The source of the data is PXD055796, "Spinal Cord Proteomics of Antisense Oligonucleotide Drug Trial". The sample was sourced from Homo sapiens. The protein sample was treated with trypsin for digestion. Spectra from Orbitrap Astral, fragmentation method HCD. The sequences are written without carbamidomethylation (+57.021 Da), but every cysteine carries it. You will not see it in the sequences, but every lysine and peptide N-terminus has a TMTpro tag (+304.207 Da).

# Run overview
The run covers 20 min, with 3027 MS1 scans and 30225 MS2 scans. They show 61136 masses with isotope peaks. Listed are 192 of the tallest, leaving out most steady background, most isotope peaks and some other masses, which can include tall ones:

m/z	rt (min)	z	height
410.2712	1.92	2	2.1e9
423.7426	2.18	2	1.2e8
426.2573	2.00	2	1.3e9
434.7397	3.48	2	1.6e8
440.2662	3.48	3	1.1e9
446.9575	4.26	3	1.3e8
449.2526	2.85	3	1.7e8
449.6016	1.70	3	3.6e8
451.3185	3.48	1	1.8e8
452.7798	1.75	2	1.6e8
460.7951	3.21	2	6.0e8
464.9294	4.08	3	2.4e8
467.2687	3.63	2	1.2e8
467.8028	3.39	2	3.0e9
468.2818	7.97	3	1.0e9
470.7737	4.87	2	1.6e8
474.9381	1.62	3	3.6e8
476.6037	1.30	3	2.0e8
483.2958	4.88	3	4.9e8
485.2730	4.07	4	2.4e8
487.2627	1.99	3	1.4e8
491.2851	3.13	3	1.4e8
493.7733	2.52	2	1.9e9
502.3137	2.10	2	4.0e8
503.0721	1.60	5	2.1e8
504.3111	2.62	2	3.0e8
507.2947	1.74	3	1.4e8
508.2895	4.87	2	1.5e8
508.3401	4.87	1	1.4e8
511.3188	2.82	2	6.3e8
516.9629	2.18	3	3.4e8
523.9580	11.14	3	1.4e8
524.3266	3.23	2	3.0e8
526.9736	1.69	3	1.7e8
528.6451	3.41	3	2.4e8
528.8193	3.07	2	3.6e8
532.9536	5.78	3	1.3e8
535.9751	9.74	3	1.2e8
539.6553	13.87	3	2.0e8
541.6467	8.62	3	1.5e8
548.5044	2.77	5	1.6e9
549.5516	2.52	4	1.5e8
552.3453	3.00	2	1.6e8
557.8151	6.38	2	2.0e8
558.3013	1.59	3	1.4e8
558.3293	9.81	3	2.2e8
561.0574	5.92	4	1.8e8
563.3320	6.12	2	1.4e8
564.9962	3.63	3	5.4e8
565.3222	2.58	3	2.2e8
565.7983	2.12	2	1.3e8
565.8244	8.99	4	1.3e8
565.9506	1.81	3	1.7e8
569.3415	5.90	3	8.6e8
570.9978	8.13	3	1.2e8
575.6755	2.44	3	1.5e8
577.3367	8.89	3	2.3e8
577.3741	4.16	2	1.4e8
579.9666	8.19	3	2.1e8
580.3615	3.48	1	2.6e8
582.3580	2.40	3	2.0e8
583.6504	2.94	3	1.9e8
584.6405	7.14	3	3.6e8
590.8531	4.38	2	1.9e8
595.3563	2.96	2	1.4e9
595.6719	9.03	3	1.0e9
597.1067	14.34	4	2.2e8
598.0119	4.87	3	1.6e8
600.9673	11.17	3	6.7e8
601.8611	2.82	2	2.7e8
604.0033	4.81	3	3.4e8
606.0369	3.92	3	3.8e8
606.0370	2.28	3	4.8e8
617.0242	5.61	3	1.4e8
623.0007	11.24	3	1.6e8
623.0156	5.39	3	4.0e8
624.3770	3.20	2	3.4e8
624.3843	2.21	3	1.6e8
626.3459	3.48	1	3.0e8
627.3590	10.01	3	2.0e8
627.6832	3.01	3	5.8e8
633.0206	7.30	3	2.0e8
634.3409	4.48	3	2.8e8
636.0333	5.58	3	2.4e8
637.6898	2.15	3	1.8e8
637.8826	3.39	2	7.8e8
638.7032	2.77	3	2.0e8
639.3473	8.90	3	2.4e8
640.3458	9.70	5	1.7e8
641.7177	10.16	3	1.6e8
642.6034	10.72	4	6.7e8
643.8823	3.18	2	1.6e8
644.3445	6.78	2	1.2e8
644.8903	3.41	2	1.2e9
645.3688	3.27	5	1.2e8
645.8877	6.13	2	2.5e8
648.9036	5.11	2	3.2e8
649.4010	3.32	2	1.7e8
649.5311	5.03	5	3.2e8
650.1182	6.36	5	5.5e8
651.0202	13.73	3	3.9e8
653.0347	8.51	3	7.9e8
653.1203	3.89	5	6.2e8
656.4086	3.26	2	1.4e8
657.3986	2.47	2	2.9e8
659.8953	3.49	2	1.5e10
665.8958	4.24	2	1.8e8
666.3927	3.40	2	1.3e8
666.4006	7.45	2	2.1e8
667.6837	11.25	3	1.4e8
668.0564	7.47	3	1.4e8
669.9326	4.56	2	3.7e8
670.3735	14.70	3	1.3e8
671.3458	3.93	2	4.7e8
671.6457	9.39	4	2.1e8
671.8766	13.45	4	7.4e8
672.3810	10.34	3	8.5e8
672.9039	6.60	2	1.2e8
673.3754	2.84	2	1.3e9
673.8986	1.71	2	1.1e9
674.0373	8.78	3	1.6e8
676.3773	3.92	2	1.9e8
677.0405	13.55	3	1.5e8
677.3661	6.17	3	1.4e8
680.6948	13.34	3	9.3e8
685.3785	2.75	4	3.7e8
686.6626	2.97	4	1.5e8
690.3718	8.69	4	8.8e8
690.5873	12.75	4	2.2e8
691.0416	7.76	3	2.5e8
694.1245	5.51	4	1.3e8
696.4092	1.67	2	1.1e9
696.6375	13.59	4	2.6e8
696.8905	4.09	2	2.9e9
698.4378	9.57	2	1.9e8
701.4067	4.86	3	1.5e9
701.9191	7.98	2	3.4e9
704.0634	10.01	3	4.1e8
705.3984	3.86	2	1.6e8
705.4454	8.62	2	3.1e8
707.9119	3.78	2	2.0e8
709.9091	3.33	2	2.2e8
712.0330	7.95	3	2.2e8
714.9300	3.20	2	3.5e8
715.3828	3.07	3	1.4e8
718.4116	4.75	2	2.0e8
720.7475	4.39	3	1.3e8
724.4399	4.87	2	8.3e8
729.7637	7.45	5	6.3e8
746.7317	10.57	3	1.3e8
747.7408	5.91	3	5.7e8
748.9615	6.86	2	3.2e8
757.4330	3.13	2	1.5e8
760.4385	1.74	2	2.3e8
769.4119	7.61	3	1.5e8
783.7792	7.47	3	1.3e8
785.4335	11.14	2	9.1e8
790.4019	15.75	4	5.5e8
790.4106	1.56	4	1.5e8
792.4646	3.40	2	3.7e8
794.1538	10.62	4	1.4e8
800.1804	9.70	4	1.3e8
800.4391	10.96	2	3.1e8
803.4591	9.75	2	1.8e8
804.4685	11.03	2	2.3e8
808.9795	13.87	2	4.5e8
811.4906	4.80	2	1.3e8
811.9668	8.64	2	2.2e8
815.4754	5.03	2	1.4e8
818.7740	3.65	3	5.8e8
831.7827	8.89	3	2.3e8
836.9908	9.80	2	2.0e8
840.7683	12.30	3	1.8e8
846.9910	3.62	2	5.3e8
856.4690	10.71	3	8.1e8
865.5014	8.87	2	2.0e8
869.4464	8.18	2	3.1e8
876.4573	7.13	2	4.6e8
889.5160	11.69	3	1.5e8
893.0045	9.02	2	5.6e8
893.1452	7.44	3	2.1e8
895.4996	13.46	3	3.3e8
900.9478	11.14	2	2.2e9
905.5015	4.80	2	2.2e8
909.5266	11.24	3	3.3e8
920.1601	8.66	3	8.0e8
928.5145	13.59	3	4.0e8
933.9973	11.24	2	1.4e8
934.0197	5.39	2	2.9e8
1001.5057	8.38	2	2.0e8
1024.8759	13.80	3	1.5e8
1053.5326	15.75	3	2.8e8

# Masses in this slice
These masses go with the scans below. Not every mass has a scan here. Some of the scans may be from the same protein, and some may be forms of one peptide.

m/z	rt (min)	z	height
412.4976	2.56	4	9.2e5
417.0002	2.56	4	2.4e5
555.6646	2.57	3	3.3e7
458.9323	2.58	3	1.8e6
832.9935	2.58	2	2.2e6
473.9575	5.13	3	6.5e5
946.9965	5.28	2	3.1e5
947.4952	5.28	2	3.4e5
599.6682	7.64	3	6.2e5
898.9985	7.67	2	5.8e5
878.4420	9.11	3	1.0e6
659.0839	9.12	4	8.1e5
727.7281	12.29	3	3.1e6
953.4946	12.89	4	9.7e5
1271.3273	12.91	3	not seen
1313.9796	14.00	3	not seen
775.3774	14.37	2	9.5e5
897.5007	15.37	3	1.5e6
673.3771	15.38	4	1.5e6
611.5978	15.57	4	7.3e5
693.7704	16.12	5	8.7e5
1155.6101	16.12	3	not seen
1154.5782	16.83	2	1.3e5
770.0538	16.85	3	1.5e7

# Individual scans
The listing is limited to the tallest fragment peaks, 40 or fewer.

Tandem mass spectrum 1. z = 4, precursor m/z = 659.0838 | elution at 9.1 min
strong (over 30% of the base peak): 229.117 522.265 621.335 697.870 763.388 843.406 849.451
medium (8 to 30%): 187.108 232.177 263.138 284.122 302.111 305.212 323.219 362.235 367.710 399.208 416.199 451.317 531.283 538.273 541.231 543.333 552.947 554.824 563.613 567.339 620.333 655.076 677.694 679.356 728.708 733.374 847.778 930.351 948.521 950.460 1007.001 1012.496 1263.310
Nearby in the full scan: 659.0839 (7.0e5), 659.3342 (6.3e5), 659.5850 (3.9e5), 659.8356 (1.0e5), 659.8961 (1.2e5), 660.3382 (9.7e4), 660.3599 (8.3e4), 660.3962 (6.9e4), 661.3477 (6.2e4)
Candidates, best first:
- GCVLDVCMGGGDRDILCK	99%
Protein: IgGFc-binding protein (FCGBP, Q9Y6R7)
Labelled peaks: LD internal = 229.117, tag ion = 305.212, b1 = 362.235, y1 = 451.317, b2 = 522.265, y6 2+ = 554.824, b3 = 621.335, y10 2+ = 697.870, y11 2+ = 763.388, y12 2+ = 843.406, b5 = 849.451, b6 = 948.521, y14 2+ = 950.460, y15 2+ = 1007.001

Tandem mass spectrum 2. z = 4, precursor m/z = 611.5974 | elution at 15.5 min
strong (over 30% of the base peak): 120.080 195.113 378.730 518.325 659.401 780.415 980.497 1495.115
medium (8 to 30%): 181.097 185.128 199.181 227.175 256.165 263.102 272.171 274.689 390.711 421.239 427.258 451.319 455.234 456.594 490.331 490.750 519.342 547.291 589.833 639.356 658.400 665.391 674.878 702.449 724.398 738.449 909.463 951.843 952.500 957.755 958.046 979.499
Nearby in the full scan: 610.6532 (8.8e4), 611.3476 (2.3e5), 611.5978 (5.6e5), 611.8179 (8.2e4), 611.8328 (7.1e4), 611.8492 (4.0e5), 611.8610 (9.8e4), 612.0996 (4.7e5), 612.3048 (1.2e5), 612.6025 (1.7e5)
Candidates, best first:
- NVFDEAILAALEPPE[Dehydrated]PK	90%
Protein: Cell division control protein 42 homolog (CDC42, P60953)
Labelled peaks: imm. F = 120.080, AI internal = 185.128, PP internal = 195.113, IL-CO internal = 199.181, IL internal = 227.175, LAA internal = 256.165, FD internal = 263.102, y2 2+ = 274.689, y4 2+ = 378.730, y5 2+ = 427.258, y1 = 451.319, a2 = 490.331, b2 = 518.325, y3 = 659.401, b3 = 665.391, y4-H2O = 738.449, b4 = 780.415, b5 = 909.463, a6 = 952.500, b6 = 980.497

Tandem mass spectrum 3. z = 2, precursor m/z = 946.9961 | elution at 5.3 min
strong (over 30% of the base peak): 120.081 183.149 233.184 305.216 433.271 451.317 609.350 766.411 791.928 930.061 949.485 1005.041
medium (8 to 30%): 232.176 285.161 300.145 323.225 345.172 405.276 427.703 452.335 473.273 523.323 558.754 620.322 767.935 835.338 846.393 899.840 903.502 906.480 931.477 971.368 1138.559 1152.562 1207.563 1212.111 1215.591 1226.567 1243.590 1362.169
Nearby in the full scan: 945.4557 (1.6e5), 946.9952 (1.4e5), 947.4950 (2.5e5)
Candidates, best first:
- QCVYDLCAQK	60%
- YHLGMYHERINR	10%
Protein: IgGFc-binding protein (FCGBP, Q9Y6R7), if the peptide is right
Labelled peaks for the leading candidate: tag ion = 305.216, a1 = 405.276, b1 = 433.271, y1 = 451.317, b7-NH3 = 1226.567, b7 = 1243.590

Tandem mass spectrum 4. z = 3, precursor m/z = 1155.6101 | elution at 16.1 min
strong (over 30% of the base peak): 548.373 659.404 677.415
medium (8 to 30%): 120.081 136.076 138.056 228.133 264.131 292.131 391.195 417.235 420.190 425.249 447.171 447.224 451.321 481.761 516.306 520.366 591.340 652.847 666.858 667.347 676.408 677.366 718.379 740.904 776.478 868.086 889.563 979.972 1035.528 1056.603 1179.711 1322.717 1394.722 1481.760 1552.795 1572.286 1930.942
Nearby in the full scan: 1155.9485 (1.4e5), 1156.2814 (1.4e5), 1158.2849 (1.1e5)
Candidates, best first: none found

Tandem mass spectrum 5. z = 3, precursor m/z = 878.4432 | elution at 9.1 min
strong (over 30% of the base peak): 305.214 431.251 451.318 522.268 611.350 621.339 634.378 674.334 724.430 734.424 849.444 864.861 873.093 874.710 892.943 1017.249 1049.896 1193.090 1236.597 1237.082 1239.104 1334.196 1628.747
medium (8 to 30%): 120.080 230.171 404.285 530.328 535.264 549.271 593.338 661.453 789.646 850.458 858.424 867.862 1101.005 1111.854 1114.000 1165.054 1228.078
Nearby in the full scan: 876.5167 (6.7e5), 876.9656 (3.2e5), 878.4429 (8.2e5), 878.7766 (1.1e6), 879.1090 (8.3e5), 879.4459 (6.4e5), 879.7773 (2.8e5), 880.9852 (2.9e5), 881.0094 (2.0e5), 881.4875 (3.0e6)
Same neutral mass as scan 1, at another charge and at about the same time. Shared peaks include scan 1's b2, b3, b5 and y1.
Candidates, best first:
- GCVLDVCMGGGDRDILCK	90%
Protein: IgGFc-binding protein (FCGBP, Q9Y6R7)
Labelled peaks: tag ion = 305.214, y1 = 451.318, b2 = 522.268, a3 = 593.338, y2 = 611.350, b3 = 621.339, y3 = 724.430, b4 = 734.424, b5 = 849.444, y13 2+ = 892.943

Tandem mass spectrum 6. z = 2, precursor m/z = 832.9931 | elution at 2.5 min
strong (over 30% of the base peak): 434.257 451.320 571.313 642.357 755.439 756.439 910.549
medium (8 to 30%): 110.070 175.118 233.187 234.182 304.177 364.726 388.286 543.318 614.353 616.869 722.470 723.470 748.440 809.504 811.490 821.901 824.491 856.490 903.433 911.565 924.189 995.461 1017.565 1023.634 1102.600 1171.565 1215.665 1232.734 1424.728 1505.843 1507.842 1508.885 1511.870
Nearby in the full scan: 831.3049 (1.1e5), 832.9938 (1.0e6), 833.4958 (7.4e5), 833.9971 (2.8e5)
Candidates, best first:
- EHALTSGTIK	99%
Protein: Elongin-C (ELOC, Q15369)
Labelled peaks: imm. H = 110.070, b1 = 434.257, y1 = 451.320, a2 = 543.318, b2 = 571.313, a3 = 614.353, b3 = 642.357, y4 = 722.470, b4 = 755.439, y5 = 809.504, precursor-NH3 2+ = 824.491, b5 = 856.490, y6 = 910.549, y7 = 1023.634

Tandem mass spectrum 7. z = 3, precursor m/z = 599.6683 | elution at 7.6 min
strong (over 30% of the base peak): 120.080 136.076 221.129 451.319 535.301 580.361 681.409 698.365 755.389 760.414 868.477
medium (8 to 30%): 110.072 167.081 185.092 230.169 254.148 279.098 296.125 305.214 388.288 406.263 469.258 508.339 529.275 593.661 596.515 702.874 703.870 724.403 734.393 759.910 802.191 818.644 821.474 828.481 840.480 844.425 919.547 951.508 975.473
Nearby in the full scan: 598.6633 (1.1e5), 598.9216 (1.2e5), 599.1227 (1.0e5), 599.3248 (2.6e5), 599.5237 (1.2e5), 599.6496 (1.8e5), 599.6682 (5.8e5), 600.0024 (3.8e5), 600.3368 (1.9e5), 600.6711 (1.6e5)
Candidates, best first:
- TEYGLTFTEK	99%
Protein: Non-selective voltage-gated ion channel VDAC1 (VDAC1, P21796)
Labelled peaks: imm. F = 120.080, imm. Y = 136.076, tag ion = 305.214, b1 = 406.263, y1 = 451.319, b2 = 535.301, y2 = 580.361, precursor-H2O 3+ = 593.661, y3 = 681.409, b3 = 698.365, b4 = 755.389, y4 = 828.481, a5 = 840.480, b5 = 868.477, b6-H2O = 951.508

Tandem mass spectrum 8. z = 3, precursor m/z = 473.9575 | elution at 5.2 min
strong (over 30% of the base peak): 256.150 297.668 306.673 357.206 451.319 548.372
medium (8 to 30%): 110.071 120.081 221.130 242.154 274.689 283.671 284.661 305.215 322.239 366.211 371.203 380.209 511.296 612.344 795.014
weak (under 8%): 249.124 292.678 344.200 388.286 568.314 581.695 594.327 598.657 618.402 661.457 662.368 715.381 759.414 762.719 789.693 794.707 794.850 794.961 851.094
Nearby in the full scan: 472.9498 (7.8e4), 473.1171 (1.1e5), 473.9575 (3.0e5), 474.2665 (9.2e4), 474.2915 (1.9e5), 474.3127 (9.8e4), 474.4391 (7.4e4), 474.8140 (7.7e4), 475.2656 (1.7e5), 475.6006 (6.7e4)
Candidates, best first:
- S[Dehydrated]HTFLPK	75%
- SHT[Dehydrated]FLPK	10%
Protein: 2',3'-cyclic-nucleotide 3'-phosphodiesterase (CNP, P09543)
Labelled peaks for the leading candidate: imm. H = 110.071, imm. F = 120.081, TF-CO internal = 221.130, TF internal = 249.124, b2 2+ = 256.150, y2 2+ = 274.689, b3-H2O 2+ = 297.668, tag ion = 305.215, b3 2+ = 306.673, b4-H2O 2+ = 371.203, b4 2+ = 380.209, y1 = 451.319, b2 = 511.296, y2 = 548.372, b3-H2O = 594.327, b3 = 612.344, y3 = 661.457, b4 = 759.414

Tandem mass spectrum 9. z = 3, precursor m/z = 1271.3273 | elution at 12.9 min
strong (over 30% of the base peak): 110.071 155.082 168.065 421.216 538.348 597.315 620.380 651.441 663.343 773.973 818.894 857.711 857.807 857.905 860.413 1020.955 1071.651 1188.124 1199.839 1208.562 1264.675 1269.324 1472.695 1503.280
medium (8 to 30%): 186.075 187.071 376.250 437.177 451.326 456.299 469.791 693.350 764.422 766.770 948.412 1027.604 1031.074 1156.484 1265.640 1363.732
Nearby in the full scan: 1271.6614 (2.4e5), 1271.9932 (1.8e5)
Candidates, best first:
- AMLSGPGQFAENETNEVNFREIPSHVLSK selected as M+2	55%
- AMLSGPGQFAENETN[Deamidated]EVNFREIPSHVLSK selected as M+1	15%
- AMLSGPGQFAEN[Deamidated]ETNEVNFREIPSHVLSK selected as M+1	10%
- AMLSGPGQFAENETNEVN[Deamidated]FREIPSHVLSK selected as M+1	5%
Protein: Elongin-C (ELOC, Q15369)
Labelled peaks for the leading candidate: imm. H = 110.071, b1 = 376.250, y1 = 451.326, y2 = 538.348, b3 = 620.380, y3 = 651.441, b5 = 764.422, y7 = 1071.651, b10 = 1264.675

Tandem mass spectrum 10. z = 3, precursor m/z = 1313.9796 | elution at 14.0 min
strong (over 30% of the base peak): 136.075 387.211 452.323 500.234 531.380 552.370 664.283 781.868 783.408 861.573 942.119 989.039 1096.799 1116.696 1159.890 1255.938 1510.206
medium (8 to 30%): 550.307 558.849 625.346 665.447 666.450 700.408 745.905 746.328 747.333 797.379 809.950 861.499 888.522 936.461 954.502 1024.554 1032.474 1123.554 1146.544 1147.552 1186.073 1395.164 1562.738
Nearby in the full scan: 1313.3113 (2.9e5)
Candidates, best first:
- NDYGTSGFSEEVLYYTSGCAPSMPASPVLTK selected as M+3	60%
Protein: Fibronectin type-III domain-containing protein 3A (FNDC3A, Q9Y2H6), if the peptide is right
Labelled peaks: imm. Y = 136.075, y2 = 552.370, y8 2+ = 558.849, y3 = 665.447, y3 iso1 = 666.450, y5 = 861.573, y16 2+ = 954.502, y8 = 1116.696, b8 = 1146.544, b8 iso1 = 1147.552

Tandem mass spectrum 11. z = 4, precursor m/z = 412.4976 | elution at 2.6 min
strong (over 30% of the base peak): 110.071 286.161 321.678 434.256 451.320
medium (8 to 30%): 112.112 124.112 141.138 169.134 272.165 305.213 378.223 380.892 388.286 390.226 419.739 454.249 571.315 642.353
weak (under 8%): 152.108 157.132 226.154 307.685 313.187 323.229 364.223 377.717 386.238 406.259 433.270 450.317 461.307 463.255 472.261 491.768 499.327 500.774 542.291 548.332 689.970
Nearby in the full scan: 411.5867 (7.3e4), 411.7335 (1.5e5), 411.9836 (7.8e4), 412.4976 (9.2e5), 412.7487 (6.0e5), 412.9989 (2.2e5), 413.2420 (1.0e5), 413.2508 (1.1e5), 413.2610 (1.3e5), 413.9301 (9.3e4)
Relative to scan 6, the neutral mass is about 18.01 Da lighter. Recurring here: scan 6's b1, b2, b3 and y1.
Candidates, best first:
- EHALT[Dehydrated]SGTIK	70%
- EHALTSGT[Dehydrated]IK	10%
- EHALTS[Dehydrated]GTIK	10%
Protein: Elongin-C (ELOC, Q15369)
Labelled peaks for the leading candidate: imm. H = 110.071, b2 2+ = 286.161, tag ion = 305.213, b3 2+ = 321.678, b4 2+ = 378.223, a1 = 406.259, b5 2+ = 419.739, b1 = 434.256, y1 = 451.320, b6-H2O 2+ = 454.249, b6 2+ = 463.255, b7 2+ = 491.768, b8 2+ = 542.291, b2 = 571.315, b3 = 642.353

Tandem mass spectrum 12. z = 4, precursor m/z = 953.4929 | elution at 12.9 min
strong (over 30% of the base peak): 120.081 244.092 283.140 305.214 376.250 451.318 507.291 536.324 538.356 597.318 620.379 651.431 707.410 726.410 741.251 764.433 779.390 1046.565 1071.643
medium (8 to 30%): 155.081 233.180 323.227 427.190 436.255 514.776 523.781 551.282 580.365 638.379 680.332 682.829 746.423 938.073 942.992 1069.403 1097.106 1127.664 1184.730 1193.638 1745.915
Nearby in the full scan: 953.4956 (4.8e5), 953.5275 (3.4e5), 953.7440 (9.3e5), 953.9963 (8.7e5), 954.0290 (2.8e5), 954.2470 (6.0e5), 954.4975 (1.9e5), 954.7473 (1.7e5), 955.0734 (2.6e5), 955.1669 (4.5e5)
Candidates, best first:
- AMLSGPGQFAEN[Deamidated]ETNEVNFREIPSHVLSK	35%
- AMLSGPGQFAENETN[Deamidated]EVNFREIPSHVLSK	35%
- AMLSGPGQFAENETNEVN[Deamidated]FREIPSHVLSK	20%
Protein: Elongin-C (ELOC, Q15369)
Labelled peaks for the leading candidate: imm. F = 120.081, GP internal = 155.081, NE internal = 244.092, PGQ internal = 283.140, tag ion = 305.214, b1 = 376.250, y1 = 451.318, b2 = 507.291, y7 2+ = 536.324, y2 = 538.356, b3 = 620.379, y3 = 651.431, b4 = 707.410, b5-H2O = 746.423, b5 = 764.433, b8 = 1046.565, y7 = 1071.643, y8 = 1184.730, b9 = 1193.638

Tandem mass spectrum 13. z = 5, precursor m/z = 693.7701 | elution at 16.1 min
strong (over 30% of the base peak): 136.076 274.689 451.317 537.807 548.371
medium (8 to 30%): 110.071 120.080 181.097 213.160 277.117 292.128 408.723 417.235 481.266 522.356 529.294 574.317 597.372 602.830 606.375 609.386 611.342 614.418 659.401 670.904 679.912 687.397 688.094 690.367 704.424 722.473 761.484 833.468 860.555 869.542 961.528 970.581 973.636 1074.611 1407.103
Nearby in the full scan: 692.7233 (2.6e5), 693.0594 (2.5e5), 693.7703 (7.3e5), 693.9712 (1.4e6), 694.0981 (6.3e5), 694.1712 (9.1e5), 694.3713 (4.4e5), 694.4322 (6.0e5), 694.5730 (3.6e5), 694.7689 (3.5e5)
Candidates, best first:
- ER[Deamidated]LEQLFEMADQYQYQVVLVEPK	40%
Protein: 2',3'-cyclic-nucleotide 3'-phosphodiesterase (CNP, P09543), if the peptide is right
Labelled peaks: imm. F = 120.080, imm. Y = 136.076, VL internal = 213.160, y2 2+ = 274.689, FE internal = 277.117, QY internal = 292.128, b4-NH3 2+ = 408.723, b4 2+ = 417.235, y1 = 451.317, b5 2+ = 481.266, b6-NH3 2+ = 529.294, b6 2+ = 537.807, y2 = 548.371, b2-NH3 = 574.317, b7-NH3 2+ = 602.830, b7 2+ = 611.342, y3-H2O = 659.401, b3-NH3 = 687.397, precursor-NH3 5+ = 690.367, b3 = 704.424, b4 = 833.468, b5 = 961.528, b6 = 1074.611

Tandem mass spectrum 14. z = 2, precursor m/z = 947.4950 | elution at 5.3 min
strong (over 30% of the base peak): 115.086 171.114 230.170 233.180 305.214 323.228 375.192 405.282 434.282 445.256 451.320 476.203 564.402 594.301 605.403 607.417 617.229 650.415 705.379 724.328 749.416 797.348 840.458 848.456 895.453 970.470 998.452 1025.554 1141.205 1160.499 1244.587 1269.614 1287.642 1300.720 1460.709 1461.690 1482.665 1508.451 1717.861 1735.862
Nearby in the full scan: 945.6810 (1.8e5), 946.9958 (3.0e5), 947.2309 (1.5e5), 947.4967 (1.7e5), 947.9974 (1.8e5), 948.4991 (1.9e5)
Candidates, best first:
- QCVYDLCAQK selected as M+1	50%
Protein: IgGFc-binding protein (FCGBP, Q9Y6R7), if the peptide is right
Labelled peaks: tag ion = 305.214, a1 = 405.282, y1 = 451.320, y3 = 650.415, b5 = 970.470, y9 = 1460.709

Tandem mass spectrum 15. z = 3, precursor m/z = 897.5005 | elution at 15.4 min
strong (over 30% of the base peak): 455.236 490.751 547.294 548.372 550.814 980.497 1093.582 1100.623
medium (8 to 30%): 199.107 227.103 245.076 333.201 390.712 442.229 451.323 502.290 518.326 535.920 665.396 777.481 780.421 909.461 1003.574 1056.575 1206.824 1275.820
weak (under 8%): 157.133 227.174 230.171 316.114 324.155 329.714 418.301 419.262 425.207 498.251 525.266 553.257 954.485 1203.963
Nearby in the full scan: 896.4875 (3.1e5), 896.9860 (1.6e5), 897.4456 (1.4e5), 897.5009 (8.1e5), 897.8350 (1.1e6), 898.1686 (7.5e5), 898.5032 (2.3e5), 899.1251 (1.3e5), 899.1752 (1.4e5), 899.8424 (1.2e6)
Candidates, best first:
- NVFDEAILAALEPPETQPK	99%
Protein: a variant or close relative of Cell division control protein 42 homolog (CDC42, P60953)
Labelled peaks: EP-CO internal = 199.107, EP internal = 227.103, IL internal = 227.174, DE internal = 245.076, DEA internal = 316.114, EPP internal = 324.155, b1 = 419.262, y1 = 451.323, y6 2+ = 502.290, b2 = 518.326, y2 = 548.372, y7 2+ = 550.814, PPETQ internal = 553.257, b3 = 665.396, y4 = 777.481, b4 = 780.421, b5 = 909.461, b6 = 980.497, y6 = 1003.574, b7 = 1093.582, y7 = 1100.623

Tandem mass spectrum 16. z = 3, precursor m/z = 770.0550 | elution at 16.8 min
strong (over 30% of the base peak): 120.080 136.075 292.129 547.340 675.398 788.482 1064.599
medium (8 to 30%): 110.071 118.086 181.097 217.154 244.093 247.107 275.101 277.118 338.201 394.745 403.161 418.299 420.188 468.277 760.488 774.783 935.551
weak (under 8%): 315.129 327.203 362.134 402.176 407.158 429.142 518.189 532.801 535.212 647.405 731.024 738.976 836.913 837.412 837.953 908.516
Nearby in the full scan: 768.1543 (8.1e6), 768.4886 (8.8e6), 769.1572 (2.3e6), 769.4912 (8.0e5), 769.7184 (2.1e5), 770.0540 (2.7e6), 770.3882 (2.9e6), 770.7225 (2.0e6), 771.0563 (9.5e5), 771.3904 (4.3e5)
Candidates, best first:
- LEQLFEMADQYQYQVV	99%
Protein: 2',3'-cyclic-nucleotide 3'-phosphodiesterase (CNP, P09543)
Labelled peaks: y1 = 118.086, imm. F = 120.080, imm. Y = 136.075, y2 = 217.154, DQ internal = 244.093, FE internal = 277.118, QY internal = 292.129, ADQ internal = 315.129, y3-H2O = 327.203, DQY internal = 407.158, b1 = 418.299, QYQ internal = 420.188, DQYQ internal = 535.212, b2 = 547.340, a3 = 647.405, b3 = 675.398, a4 = 760.488, b4 = 788.482, b5 = 935.551, b6 = 1064.599

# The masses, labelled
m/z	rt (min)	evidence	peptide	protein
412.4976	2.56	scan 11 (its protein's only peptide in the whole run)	EHALT[Dehydrated]SGTIK (site uncertain)	ELOC (rests on one peptide)
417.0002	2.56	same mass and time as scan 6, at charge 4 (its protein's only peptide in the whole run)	EHALTSGTIK	ELOC (rests on one peptide)
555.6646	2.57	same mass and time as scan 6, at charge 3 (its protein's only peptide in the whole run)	EHALTSGTIK	ELOC (rests on one peptide)
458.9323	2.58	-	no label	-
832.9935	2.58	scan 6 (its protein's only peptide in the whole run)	EHALTSGTIK	ELOC (rests on one peptide)
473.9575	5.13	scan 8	S[Dehydrated]HTFLPK (site uncertain)	CNP
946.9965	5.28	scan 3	QCVYDLCAQK (uncertain)	FCGBP, if the peptide is right
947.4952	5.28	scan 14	QCVYDLCAQK selected as M+1 (only a guess)	FCGBP, if the peptide is right
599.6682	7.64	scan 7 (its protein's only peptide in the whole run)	TEYGLTFTEK	VDAC1 (rests on one peptide)
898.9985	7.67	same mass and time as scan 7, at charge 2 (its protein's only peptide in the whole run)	TEYGLTFTEK	VDAC1 (rests on one peptide)
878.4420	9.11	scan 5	GCVLDVCMGGGDRDILCK	FCGBP
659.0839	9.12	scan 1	GCVLDVCMGGGDRDILCK	FCGBP
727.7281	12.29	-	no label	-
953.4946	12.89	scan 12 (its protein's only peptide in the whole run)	AMLSGPGQFAEN[Deamidated]ETNEVNFREIPSHVLSK (uncertain)	ELOC (rests on one peptide)
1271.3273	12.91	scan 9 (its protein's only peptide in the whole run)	AMLSGPGQFAENETNEVNFREIPSHVLSK selected as M+2 (uncertain)	ELOC (rests on one peptide)
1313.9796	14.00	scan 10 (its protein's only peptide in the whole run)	NDYGTSGFSEEVLYYTSGCAPSMPASPVLTK selected as M+3 (uncertain)	FNDC3A, if the peptide is right (rests on one peptide)
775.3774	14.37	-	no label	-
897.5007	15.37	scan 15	NVFDEAILAALEPPETQPK	a variant or close relative of CDC42
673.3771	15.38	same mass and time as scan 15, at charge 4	NVFDEAILAALEPPETQPK	a variant or close relative of CDC42
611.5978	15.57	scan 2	NVFDEAILAALEPPE[Dehydrated]PK	CDC42
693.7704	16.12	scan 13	ER[Deamidated]LEQLFEMADQYQYQVVLVEPK (only a guess)	CNP, if the peptide is right
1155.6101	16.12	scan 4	no label	-
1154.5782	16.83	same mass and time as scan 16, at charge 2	LEQLFEMADQYQYQVV	CNP
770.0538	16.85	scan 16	LEQLFEMADQYQYQVV	CNP

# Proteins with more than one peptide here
- Scans 2 and 15: 2 peptides of Cell division control protein 42 homolog (CDC42, P60953) or of its close relatives.
- Scans 6, 9, 11 and 12: 2 peptides of Elongin-C (ELOC, Q15369). These scans cover residues 34-72 of its 112 residues.
- Scans 8 and 16: 2 peptides of 2',3'-cyclic-nucleotide 3'-phosphodiesterase (CNP, P09543). These scans cover residues 9-15 and 131-146 of its 421 residues. Scan 13 may belong here too.